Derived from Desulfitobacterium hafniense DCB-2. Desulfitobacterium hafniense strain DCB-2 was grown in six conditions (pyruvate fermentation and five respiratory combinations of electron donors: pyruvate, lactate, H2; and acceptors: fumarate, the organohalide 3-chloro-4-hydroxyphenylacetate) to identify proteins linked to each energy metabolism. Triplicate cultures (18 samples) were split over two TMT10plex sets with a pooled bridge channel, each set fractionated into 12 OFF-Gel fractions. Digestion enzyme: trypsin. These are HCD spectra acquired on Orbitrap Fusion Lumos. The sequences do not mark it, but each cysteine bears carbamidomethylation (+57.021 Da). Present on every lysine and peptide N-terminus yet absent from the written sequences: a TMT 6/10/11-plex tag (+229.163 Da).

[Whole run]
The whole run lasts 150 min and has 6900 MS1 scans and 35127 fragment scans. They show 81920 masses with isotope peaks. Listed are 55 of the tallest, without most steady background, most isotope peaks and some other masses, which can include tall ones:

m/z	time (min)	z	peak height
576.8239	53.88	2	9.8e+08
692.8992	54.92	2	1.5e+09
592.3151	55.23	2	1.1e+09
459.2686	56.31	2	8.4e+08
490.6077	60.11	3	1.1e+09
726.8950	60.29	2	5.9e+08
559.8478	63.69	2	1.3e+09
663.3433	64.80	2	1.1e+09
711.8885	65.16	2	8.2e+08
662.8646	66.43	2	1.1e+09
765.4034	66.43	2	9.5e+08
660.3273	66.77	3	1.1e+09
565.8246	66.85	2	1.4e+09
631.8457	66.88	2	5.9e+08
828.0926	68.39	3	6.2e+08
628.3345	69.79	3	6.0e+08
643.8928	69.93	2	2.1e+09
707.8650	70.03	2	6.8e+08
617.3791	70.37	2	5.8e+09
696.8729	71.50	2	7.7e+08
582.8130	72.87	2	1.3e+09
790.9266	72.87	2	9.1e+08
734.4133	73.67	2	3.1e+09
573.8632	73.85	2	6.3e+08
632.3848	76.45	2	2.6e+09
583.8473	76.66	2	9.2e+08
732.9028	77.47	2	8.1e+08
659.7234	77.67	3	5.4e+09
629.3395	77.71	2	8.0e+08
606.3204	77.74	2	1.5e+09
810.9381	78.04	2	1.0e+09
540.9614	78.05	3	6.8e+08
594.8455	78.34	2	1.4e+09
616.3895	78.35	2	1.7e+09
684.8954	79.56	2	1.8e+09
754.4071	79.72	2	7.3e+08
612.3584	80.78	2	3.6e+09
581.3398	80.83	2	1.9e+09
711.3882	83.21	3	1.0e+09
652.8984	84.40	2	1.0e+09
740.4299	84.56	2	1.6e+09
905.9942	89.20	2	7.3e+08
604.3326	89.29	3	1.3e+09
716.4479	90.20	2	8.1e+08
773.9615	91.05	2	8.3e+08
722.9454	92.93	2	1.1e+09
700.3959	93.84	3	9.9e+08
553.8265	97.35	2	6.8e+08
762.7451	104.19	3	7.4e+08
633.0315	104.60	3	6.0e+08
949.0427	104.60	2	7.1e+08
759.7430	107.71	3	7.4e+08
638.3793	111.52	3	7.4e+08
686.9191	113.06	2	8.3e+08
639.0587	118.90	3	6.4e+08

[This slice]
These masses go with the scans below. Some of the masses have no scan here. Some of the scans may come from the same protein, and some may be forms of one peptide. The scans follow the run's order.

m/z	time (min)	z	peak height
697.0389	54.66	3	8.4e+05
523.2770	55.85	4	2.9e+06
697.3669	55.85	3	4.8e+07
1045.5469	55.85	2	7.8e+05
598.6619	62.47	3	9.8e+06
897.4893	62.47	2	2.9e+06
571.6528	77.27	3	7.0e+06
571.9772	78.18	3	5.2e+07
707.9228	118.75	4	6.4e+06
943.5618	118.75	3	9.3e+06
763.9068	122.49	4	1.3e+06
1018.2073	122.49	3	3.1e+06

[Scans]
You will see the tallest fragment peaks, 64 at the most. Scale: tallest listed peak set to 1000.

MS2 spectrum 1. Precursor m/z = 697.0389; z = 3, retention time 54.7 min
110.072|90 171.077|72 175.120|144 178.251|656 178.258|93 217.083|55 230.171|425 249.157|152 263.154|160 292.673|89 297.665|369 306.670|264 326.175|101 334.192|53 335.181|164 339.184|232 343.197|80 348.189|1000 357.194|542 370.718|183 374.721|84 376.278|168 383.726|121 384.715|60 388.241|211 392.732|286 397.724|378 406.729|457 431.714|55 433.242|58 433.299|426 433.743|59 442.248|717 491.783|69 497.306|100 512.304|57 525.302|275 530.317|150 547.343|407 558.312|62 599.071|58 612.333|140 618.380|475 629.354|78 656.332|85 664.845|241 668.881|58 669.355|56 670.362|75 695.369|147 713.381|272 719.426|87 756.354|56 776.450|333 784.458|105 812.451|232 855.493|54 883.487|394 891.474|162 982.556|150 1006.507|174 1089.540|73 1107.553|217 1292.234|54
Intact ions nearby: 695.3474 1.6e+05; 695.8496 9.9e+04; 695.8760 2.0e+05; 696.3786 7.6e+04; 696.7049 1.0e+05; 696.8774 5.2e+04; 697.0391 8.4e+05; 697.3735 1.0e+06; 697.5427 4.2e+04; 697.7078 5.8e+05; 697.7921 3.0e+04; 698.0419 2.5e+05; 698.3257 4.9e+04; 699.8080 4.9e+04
Candidates:
1. TGHSTVAVTDDGTANGK: almost certain
Source protein: IMP dehydrogenase (Dhaf_3214, B8G1I1)
Annotated peaks:
imm(H)	110.072
int TD	217.083
tag ion	230.171
b3²⁺	263.154
b4-H2O²⁺	297.665
b4²⁺	306.670
b5-H2O²⁺	348.189
b5²⁺	357.194
y1	376.278
b2	388.241
b6-H2O²⁺	397.724
b6²⁺	406.729
b7-H2O²⁺	433.242
y2	433.299
b7-H2O²⁺ iso1	433.743
b7²⁺	442.248
b8²⁺	491.783
a3	497.306
b3	525.302
y3-NH3	530.317
y3	547.343
b4	612.333
y4	618.380
b5-H2O	695.369
b5	713.381
y5	719.426
y6	776.450
a6	784.458
b6	812.451
a7	855.493
b7	883.487
y7	891.474
b8	982.556
y8	1006.507
y9-H2O	1089.540
y9	1107.553

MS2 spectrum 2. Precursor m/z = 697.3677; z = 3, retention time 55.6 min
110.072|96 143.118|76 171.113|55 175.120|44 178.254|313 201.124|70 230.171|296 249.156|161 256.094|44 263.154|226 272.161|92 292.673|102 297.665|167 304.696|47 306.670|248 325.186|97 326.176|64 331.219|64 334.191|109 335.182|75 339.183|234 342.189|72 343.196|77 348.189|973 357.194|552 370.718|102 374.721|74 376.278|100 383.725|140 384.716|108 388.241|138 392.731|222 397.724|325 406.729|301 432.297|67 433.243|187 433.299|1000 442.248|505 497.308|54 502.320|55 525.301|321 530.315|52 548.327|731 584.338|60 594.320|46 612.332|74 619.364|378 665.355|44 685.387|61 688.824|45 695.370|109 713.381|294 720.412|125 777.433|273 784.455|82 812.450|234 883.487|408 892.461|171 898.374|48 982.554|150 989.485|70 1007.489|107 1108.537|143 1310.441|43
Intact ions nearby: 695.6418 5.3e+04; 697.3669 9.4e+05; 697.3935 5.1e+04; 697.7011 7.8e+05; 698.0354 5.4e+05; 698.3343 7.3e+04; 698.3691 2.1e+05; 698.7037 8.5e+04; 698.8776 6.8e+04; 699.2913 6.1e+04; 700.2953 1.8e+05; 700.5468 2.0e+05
Relative to scan 1, this peptide measures about 0.99 Da heavier. The peaks in common include scan 1's b5²⁺, b6, b6²⁺, b7, b7²⁺, b8, y1 and y2. Moved by the same mass: that scan's y3 to 548.327, y4 to 619.364, y5 to 720.412, y6 to 777.433, y7 to 892.461.
Candidates:
1. TGHSTVAVTDDGTAN[+0.9840]GK: almost certain
Source protein: IMP dehydrogenase (Dhaf_3214, B8G1I1)
Annotated peaks:
imm(H)	110.072
int VA-CO	143.118
int VA	171.113
int TV	201.124
tag ion	230.171
b3²⁺	263.154
int TVA	272.161
b4-H2O²⁺	297.665
b4²⁺	306.670
b1	331.219
b5-H2O²⁺	348.189
b5²⁺	357.194
y1	376.278
b2	388.241
b6-H2O²⁺	397.724
b6²⁺	406.729
b7-H2O²⁺	433.243
y2	433.299
b7²⁺	442.248
a3	497.308
b3	525.301
y3-H2O	530.315
y3	548.327
a4	584.338
b4-H2O	594.320
b4	612.332
y4	619.364
a5	685.387
b5-H2O	695.370
b5	713.381
y5	720.412
y6	777.433
a6	784.455
b6	812.450
b7	883.487
y7	892.461
b8	982.554
y8-H2O	989.485
y8	1007.489
y9	1108.537

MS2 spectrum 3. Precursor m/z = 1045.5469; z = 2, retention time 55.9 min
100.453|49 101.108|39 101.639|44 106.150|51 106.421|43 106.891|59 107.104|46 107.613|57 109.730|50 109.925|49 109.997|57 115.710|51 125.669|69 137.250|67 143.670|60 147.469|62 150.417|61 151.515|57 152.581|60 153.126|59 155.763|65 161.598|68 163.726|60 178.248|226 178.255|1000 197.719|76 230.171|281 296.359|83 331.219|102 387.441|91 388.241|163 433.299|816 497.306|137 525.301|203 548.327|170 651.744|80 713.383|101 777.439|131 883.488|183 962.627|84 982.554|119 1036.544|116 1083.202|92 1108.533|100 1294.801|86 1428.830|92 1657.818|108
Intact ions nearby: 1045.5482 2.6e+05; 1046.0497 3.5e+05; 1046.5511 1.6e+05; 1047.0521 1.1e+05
Same neutral mass as scan 2, at another charge and at about the same time. The peaks in common include that scan's b3, b5, b7, b8, y2, y3, y6 and y9.
Candidates:
1. TGHSTVAVTDDGTAN[+0.9840]GK: almost certain
Source protein: IMP dehydrogenase (Dhaf_3214, B8G1I1)
Annotated peaks:
tag ion	230.171
b1	331.219
b2	388.241
y2	433.299
a3	497.306
b3	525.301
y3	548.327
b5	713.383
y6	777.439
b7	883.488
b8	982.554
precursor-H2O²⁺	1036.544
y9	1108.533

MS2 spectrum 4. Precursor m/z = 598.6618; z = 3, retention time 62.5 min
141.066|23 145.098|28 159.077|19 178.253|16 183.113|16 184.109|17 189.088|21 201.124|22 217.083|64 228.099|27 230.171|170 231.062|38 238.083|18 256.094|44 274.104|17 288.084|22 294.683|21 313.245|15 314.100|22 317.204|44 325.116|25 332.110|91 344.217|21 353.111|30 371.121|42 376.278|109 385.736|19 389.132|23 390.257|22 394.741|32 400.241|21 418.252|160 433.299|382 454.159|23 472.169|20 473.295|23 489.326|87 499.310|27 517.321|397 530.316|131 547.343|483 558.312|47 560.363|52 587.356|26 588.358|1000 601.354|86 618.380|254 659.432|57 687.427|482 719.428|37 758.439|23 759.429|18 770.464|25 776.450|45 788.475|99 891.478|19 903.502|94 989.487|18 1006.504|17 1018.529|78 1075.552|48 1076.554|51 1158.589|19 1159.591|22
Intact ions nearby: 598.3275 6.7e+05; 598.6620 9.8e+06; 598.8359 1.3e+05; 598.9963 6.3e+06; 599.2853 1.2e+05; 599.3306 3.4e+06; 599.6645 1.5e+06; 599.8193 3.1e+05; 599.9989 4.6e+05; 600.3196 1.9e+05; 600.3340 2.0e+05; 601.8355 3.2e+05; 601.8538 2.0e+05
Compared with scan 1, this peptide measures about 295.13 Da lighter. Recurring here: scan 1's y1, y2, y3, y4, y5, y6, y7 and y8. Shifted by that mass: that scan's b4 to 317.204 (b1 here), b5 to 418.252 (b2 here), b6 to 517.321 (b3 here), b7 to 588.358 (b4 here), b8 to 687.427 (b5 here).
Candidates:
1. STVAVTDDGTANGK: almost certain
Source protein: IMP dehydrogenase (Dhaf_3214, B8G1I1)
Annotated peaks:
int GT-H2O	141.066
int GT	159.077
int TV-H2O	183.113
int TD-CO	189.088
int TV	201.124
int TD	217.083
tag ion	230.171
int DD	231.062
int DGT-H2O	256.094
int DGT	274.104
int DDG	288.084
int TDD-H2O	314.100
b1	317.204
int TDD	332.110
y1	376.278
int TDDG	389.132
a2	390.257
b2-H2O	400.241
b2	418.252
y2	433.299
a3	489.326
b3-H2O	499.310
b3	517.321
y3-NH3	530.316
y3	547.343
a4	560.363
b4	588.358
y4-NH3	601.354
y4	618.380
a5	659.432
b5	687.427
y5	719.428
y6-H2O	758.439
y6-NH3	759.429
b6-H2O	770.464
y6	776.450
b6	788.475
y7	891.478
b7	903.502
y8-NH3	989.487
y8	1006.504
b8	1018.529
b9	1075.552
b9 iso1	1076.554
b10-H2O	1158.589
b10-H2O iso1	1159.591

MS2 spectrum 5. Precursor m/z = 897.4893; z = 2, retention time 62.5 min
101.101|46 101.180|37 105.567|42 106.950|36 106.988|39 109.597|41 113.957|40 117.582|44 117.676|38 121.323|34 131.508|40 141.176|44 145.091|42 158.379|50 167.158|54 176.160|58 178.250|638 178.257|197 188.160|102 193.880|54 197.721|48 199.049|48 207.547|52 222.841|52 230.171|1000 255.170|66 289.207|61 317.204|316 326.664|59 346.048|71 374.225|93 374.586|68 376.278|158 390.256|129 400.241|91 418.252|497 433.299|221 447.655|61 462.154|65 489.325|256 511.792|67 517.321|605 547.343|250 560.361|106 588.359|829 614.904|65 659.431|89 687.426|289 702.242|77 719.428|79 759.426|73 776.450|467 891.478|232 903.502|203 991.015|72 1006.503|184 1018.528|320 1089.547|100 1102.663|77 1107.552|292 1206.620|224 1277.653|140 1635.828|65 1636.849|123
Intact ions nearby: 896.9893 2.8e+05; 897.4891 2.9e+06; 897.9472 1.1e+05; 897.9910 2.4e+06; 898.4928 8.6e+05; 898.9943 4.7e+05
The same neutral mass as scan 4, in a different charge state and at about the same time. Shared peaks include scan 4's b8, y1, y2, y3, y5, y6, y7 and y8.
Candidates:
1. STVAVTDDGTANGK: almost certain
Source protein: IMP dehydrogenase (Dhaf_3214, B8G1I1)
Annotated peaks:
tag ion	230.171
a1	289.207
b1	317.204
y1	376.278
a2	390.256
b2-H2O	400.241
b2	418.252
y2	433.299
a3	489.325
b3	517.321
y3	547.343
a4	560.361
b4	588.359
a5	659.431
b5	687.426
y5	719.428
y6-NH3	759.426
y6	776.450
y7	891.478
b7	903.502
y8	1006.503
b8	1018.528
y9-H2O	1089.547
y9	1107.552
y10	1206.620
y11	1277.653

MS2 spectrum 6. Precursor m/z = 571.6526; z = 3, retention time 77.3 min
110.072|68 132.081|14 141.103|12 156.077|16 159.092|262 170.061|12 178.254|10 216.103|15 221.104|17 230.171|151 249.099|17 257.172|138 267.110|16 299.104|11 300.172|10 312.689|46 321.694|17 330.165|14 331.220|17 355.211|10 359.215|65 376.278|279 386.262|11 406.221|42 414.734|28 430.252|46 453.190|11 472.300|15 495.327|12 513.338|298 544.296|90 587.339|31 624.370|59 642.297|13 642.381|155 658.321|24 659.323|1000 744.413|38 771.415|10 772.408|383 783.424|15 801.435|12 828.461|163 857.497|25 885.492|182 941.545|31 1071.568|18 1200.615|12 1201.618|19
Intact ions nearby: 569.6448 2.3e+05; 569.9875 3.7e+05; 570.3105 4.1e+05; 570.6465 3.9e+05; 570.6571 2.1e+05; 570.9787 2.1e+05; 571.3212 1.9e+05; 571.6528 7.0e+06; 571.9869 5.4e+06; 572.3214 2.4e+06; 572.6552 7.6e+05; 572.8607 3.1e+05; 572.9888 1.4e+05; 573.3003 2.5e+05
Candidates:
1. EANDIIWEHK: almost certain
Source protein: IMP dehydrogenase (Dhaf_3214, B8G1I1)
Annotated peaks:
imm(H)	110.072
imm(W)	159.092
tag ion	230.171
int EH-H2O	249.099
y2²⁺	257.172
int EH	267.110
int IW	300.172
y3-H2O²⁺	312.689
y3²⁺	321.694
a1	331.220
b1	359.215
y1	376.278
y4-NH3²⁺	406.221
y4²⁺	414.734
b2	430.252
int WEH	453.190
y2-H2O	495.327
y2	513.338
b3	544.296
y3-H2O	624.370
b4-NH3	642.297
y3	642.381
b4	659.323
a5	744.413
b5	772.408
y4	828.461
a6	857.497
b6	885.492
y5	941.545
b7	1071.568
b8	1200.615

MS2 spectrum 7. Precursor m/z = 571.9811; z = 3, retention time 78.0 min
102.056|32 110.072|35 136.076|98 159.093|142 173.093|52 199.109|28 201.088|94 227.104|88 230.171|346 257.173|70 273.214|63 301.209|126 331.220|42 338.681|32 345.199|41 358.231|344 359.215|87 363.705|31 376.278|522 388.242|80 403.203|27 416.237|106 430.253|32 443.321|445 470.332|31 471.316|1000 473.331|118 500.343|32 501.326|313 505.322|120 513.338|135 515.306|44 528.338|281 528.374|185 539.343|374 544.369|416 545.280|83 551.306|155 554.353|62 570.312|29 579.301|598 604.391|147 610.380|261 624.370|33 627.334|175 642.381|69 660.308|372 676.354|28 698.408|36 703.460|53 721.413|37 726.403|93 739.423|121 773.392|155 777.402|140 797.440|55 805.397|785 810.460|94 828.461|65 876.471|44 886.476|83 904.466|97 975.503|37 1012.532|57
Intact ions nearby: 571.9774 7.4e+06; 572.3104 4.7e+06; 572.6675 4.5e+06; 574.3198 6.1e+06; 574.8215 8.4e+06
Compared with scan 6, the neutral mass is about 0.99 Da heavier. The peaks in common include scan 6's b1, b2, y1, y2, y2²⁺, y3 and y4. Shifted by that mass: that scan's b3 to 545.280, b4 to 660.308, b5 to 773.392, b6 to 886.476.
Candidates:
1. EAN[+0.9840]DIIWEHK: almost certain
Source protein: IMP dehydrogenase (Dhaf_3214, B8G1I1)
Annotated peaks:
imm(E)	102.056
imm(H)	110.072
imm(W)	159.093
tag ion	230.171
y2²⁺	257.173
a1	331.220
b1	359.215
y1	376.278
b2	430.253
y2	513.338
b3	545.280
y3-H2O	624.370
y3	642.381
b4	660.308
b5	773.392
y4	828.461
b6	886.476
Looks chimeric with: EGYPEVAEAYK (3+), giving b2 416.237, y2 539.343, b3 579.301, y3 610.380, b4 676.354, y4 739.423, b5 805.397, y5 810.460, b6 904.466, b7 975.503

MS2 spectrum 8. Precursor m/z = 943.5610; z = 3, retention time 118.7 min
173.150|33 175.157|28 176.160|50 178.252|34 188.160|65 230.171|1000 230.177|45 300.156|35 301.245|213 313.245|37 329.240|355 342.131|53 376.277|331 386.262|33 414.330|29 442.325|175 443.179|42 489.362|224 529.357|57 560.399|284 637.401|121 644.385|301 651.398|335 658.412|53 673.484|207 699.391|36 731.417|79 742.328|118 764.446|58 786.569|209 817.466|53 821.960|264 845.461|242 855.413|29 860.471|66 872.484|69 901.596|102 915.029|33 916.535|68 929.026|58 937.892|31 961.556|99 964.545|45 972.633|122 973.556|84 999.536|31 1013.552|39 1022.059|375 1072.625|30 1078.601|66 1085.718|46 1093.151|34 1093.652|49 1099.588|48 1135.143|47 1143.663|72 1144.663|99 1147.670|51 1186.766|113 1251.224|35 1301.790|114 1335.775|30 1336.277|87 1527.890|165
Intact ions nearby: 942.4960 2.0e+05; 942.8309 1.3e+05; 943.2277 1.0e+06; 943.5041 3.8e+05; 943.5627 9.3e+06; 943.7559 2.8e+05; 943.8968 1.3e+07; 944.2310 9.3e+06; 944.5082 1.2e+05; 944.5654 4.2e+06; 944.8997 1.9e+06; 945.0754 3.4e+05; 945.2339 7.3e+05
Candidates:
1. VISDSNVKPEDTLADILALK: almost certain
Source protein: IMP dehydrogenase (Dhaf_3214, B8G1I1)
Annotated peaks:
tag ion	230.171
int LAD	300.156
a1	301.245
b1	329.240
int PED	342.131
y1	376.277
a2	414.330
b2	442.325
int PEDT	443.179
y2	489.362
b3	529.357
y3	560.399
b4	644.385
b8²⁺	651.398
int SNVK	658.412
y4	673.484
int KPED	699.391
b5	731.417
b10²⁺	764.446
y5	786.569
a6	817.466
b11²⁺	821.960
b6	845.461
b12²⁺	872.484
y6	901.596
b13²⁺	929.026
precursor-NH3³⁺	937.892
b14²⁺	964.545
y7	972.633
b15-NH3²⁺	1013.552
b15²⁺	1022.059
b16²⁺	1078.601
y8	1085.718
y16²⁺	1093.151
y16²⁺ iso1	1093.652
b17²⁺	1135.143
y9	1186.766
b8	1301.790
b10	1527.890

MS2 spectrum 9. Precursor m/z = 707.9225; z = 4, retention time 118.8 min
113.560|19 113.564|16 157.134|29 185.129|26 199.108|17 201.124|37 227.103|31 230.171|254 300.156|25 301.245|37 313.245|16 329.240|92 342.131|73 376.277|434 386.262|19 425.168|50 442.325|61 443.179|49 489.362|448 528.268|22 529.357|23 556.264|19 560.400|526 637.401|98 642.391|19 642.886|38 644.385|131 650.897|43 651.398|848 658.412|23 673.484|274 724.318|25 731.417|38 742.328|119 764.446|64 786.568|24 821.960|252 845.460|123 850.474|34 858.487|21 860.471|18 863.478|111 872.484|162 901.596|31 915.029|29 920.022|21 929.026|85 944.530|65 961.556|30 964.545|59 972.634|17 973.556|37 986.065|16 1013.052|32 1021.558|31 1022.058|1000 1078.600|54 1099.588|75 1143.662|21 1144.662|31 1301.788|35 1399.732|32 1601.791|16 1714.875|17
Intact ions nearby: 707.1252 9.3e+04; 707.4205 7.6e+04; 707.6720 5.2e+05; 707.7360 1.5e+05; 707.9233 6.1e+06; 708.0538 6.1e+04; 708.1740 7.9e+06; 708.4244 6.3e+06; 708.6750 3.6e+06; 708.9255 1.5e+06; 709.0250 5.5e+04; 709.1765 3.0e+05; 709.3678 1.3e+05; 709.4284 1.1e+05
Same neutral mass as scan 8, at another charge and at about the same time. Shared peaks include scan 8's b16²⁺, y1, y2, y3, y4, y5, y6 and y7.
Candidates:
1. VISDSNVKPEDTLADILALK: almost certain
Source protein: IMP dehydrogenase (Dhaf_3214, B8G1I1)
Annotated peaks:
int LA-CO	157.134
int LA	185.129
int PE-CO	199.108
int IS	201.124
int PE	227.103
tag ion	230.171
int LAD	300.156
a1	301.245
b1	329.240
int PED	342.131
y1	376.277
b2	442.325
int PEDT	443.179
y2	489.362
b3	529.357
int PEDTL	556.264
y3	560.400
b8-H2O²⁺	642.391
b8-NH3²⁺	642.886
b4	644.385
b8²⁺	651.398
int SNVK	658.412
y4	673.484
b5	731.417
b10²⁺	764.446
y5	786.568
b11²⁺	821.960
b6	845.460
b12-H2O²⁺	863.478
b12²⁺	872.484
y6	901.596
b13-H2O²⁺	920.022
b13²⁺	929.026
b7	944.530
b14²⁺	964.545
y7	972.634
b15-H2O²⁺	1013.052
b15²⁺	1022.058
b16²⁺	1078.600
b8	1301.788

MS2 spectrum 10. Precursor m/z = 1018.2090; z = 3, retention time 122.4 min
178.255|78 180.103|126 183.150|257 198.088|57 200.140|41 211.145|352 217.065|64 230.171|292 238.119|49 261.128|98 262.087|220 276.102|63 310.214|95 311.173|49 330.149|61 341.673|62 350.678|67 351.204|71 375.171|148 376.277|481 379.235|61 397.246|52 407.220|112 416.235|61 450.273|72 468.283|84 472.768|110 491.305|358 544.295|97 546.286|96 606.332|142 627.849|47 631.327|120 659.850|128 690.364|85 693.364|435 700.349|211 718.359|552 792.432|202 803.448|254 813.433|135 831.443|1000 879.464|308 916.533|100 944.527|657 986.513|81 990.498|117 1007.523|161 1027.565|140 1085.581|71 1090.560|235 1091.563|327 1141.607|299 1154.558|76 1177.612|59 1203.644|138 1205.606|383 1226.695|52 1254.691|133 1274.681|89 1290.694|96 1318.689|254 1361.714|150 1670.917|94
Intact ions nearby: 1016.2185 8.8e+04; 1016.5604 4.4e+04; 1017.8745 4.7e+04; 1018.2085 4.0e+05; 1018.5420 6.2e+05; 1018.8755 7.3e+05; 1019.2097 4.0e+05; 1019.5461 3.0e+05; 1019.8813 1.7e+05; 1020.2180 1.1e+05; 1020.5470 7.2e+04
Candidates:
1. GEQSSIIM[+15.9949]NIPLVSAIM[+15.9949]QSVSDDK: almost certain
Source protein: IMP dehydrogenase (Dhaf_3214, B8G1I1)
Annotated peaks:
int IP-CO	183.150
int IP	211.145
tag ion	230.171
int IM[+15.9949]	261.128
int M[+15.9949]N	262.087
int M[+15.9949]Q	276.102
int PLV	310.214
int IM[+15.9949]N	375.171
y1	376.277
int PLVS	397.246
b2	416.235
int PLVSA	468.283
y2	491.305
b3	544.295
y3	606.332
b4	631.327
a5	690.364
y4	693.364
b5-H2O	700.349
b5	718.359
y5	792.432
a6	803.448
b6-H2O	813.433
b6	831.443
y6	879.464
a7	916.533
b7	944.527
y7-NH3	990.498
y7	1007.523
b8-CH4SO	1027.565
y8-CH4SO	1090.560
b8	1091.563
b9-CH4SO	1141.607
y8	1154.558
a9	1177.612
y9-CH4SO	1203.644
b9	1205.606
b10-CH4SO	1254.691
y10-CH4SO	1274.681
a10	1290.694
b10	1318.689
y11-CH4SO	1361.714
y14-CH4SO	1670.917

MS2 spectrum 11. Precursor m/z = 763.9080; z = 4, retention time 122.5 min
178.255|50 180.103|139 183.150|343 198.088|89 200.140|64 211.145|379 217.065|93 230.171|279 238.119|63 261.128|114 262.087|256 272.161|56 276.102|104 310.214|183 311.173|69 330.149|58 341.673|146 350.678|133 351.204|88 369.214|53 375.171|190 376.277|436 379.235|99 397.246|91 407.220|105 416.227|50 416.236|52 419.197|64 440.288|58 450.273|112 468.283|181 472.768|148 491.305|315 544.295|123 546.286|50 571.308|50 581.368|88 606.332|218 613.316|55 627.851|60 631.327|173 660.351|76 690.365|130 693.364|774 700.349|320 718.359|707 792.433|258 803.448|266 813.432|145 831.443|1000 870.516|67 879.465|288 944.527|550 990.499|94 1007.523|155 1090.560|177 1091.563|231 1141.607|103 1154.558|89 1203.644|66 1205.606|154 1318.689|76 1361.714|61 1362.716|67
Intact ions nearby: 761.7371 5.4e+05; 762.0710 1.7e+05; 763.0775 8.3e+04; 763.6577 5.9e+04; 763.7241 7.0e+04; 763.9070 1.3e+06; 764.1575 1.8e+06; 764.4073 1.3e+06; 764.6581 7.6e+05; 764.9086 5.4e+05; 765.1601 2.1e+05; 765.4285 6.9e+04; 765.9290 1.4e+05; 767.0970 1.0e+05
Same neutral mass as scan 10, in a different charge state and at about the same time. The peaks in common include scan 10's y1, y2, y3, y4, y5, y6, y7 and y8.
Candidates:
1. GEQSSIIM[+15.9949]NIPLVSAIM[+15.9949]QSVSDDK: almost certain
Source protein: IMP dehydrogenase (Dhaf_3214, B8G1I1)
Annotated peaks:
int IP-CO	183.150
int IP	211.145
tag ion	230.171
int IM[+15.9949]	261.128
int M[+15.9949]N	262.087
int SAI	272.161
int M[+15.9949]Q	276.102
int PLV	310.214
int IM[+15.9949]N	375.171
y1	376.277
int PLVS	397.246
b2	416.236
int SAIM[+15.9949]	419.197
int PLVSA	468.283
y2	491.305
b3	544.295
int PLVSAI	581.368
y3	606.332
b4-H2O	613.316
b4	631.327
a5	690.365
y4	693.364
b5-H2O	700.349
b5	718.359
y5	792.433
a6	803.448
b6-H2O	813.432
b6	831.443
y6	879.465
b7	944.527
y7-NH3	990.499
y7	1007.523
y8-CH4SO	1090.560
b8	1091.563
b9-CH4SO	1141.607
y8	1154.558
y9-CH4SO	1203.644
b9	1205.606
b10	1318.689
y11-CH4SO	1361.714
y11-CH4SO iso1	1362.716

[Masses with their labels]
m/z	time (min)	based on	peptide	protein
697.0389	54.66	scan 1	TGHSTVAVTDDGTANGK	IMP dehydrogenase (B8G1I1)
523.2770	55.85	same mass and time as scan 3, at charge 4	TGHSTVAVTDDGTAN[+0.9840]GK	IMP dehydrogenase (B8G1I1)
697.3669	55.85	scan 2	TGHSTVAVTDDGTAN[+0.9840]GK	IMP dehydrogenase (B8G1I1)
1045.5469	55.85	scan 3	TGHSTVAVTDDGTAN[+0.9840]GK	IMP dehydrogenase (B8G1I1)
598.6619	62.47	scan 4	STVAVTDDGTANGK	IMP dehydrogenase (B8G1I1)
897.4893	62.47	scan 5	STVAVTDDGTANGK	IMP dehydrogenase (B8G1I1)
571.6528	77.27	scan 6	EANDIIWEHK	IMP dehydrogenase (B8G1I1)
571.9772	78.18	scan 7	EAN[+0.9840]DIIWEHK	IMP dehydrogenase (B8G1I1)
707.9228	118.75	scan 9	VISDSNVKPEDTLADILALK	IMP dehydrogenase (B8G1I1)
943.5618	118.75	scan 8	VISDSNVKPEDTLADILALK	IMP dehydrogenase (B8G1I1)
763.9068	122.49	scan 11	GEQSSIIM[+15.9949]NIPLVSAIM[+15.9949]QSVSDDK	IMP dehydrogenase (B8G1I1)
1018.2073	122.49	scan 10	GEQSSIIM[+15.9949]NIPLVSAIM[+15.9949]QSVSDDK	IMP dehydrogenase (B8G1I1)

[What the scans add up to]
- Scans 1, 2, 3, 4, 5, 6, 7, 8, 9, 10 and 11: 5 peptides of IMP dehydrogenase (Dhaf_3214, B8G1I1). These scans cover residues 43-66, 104-123, 126-142 and 184-193 of its 503 residues.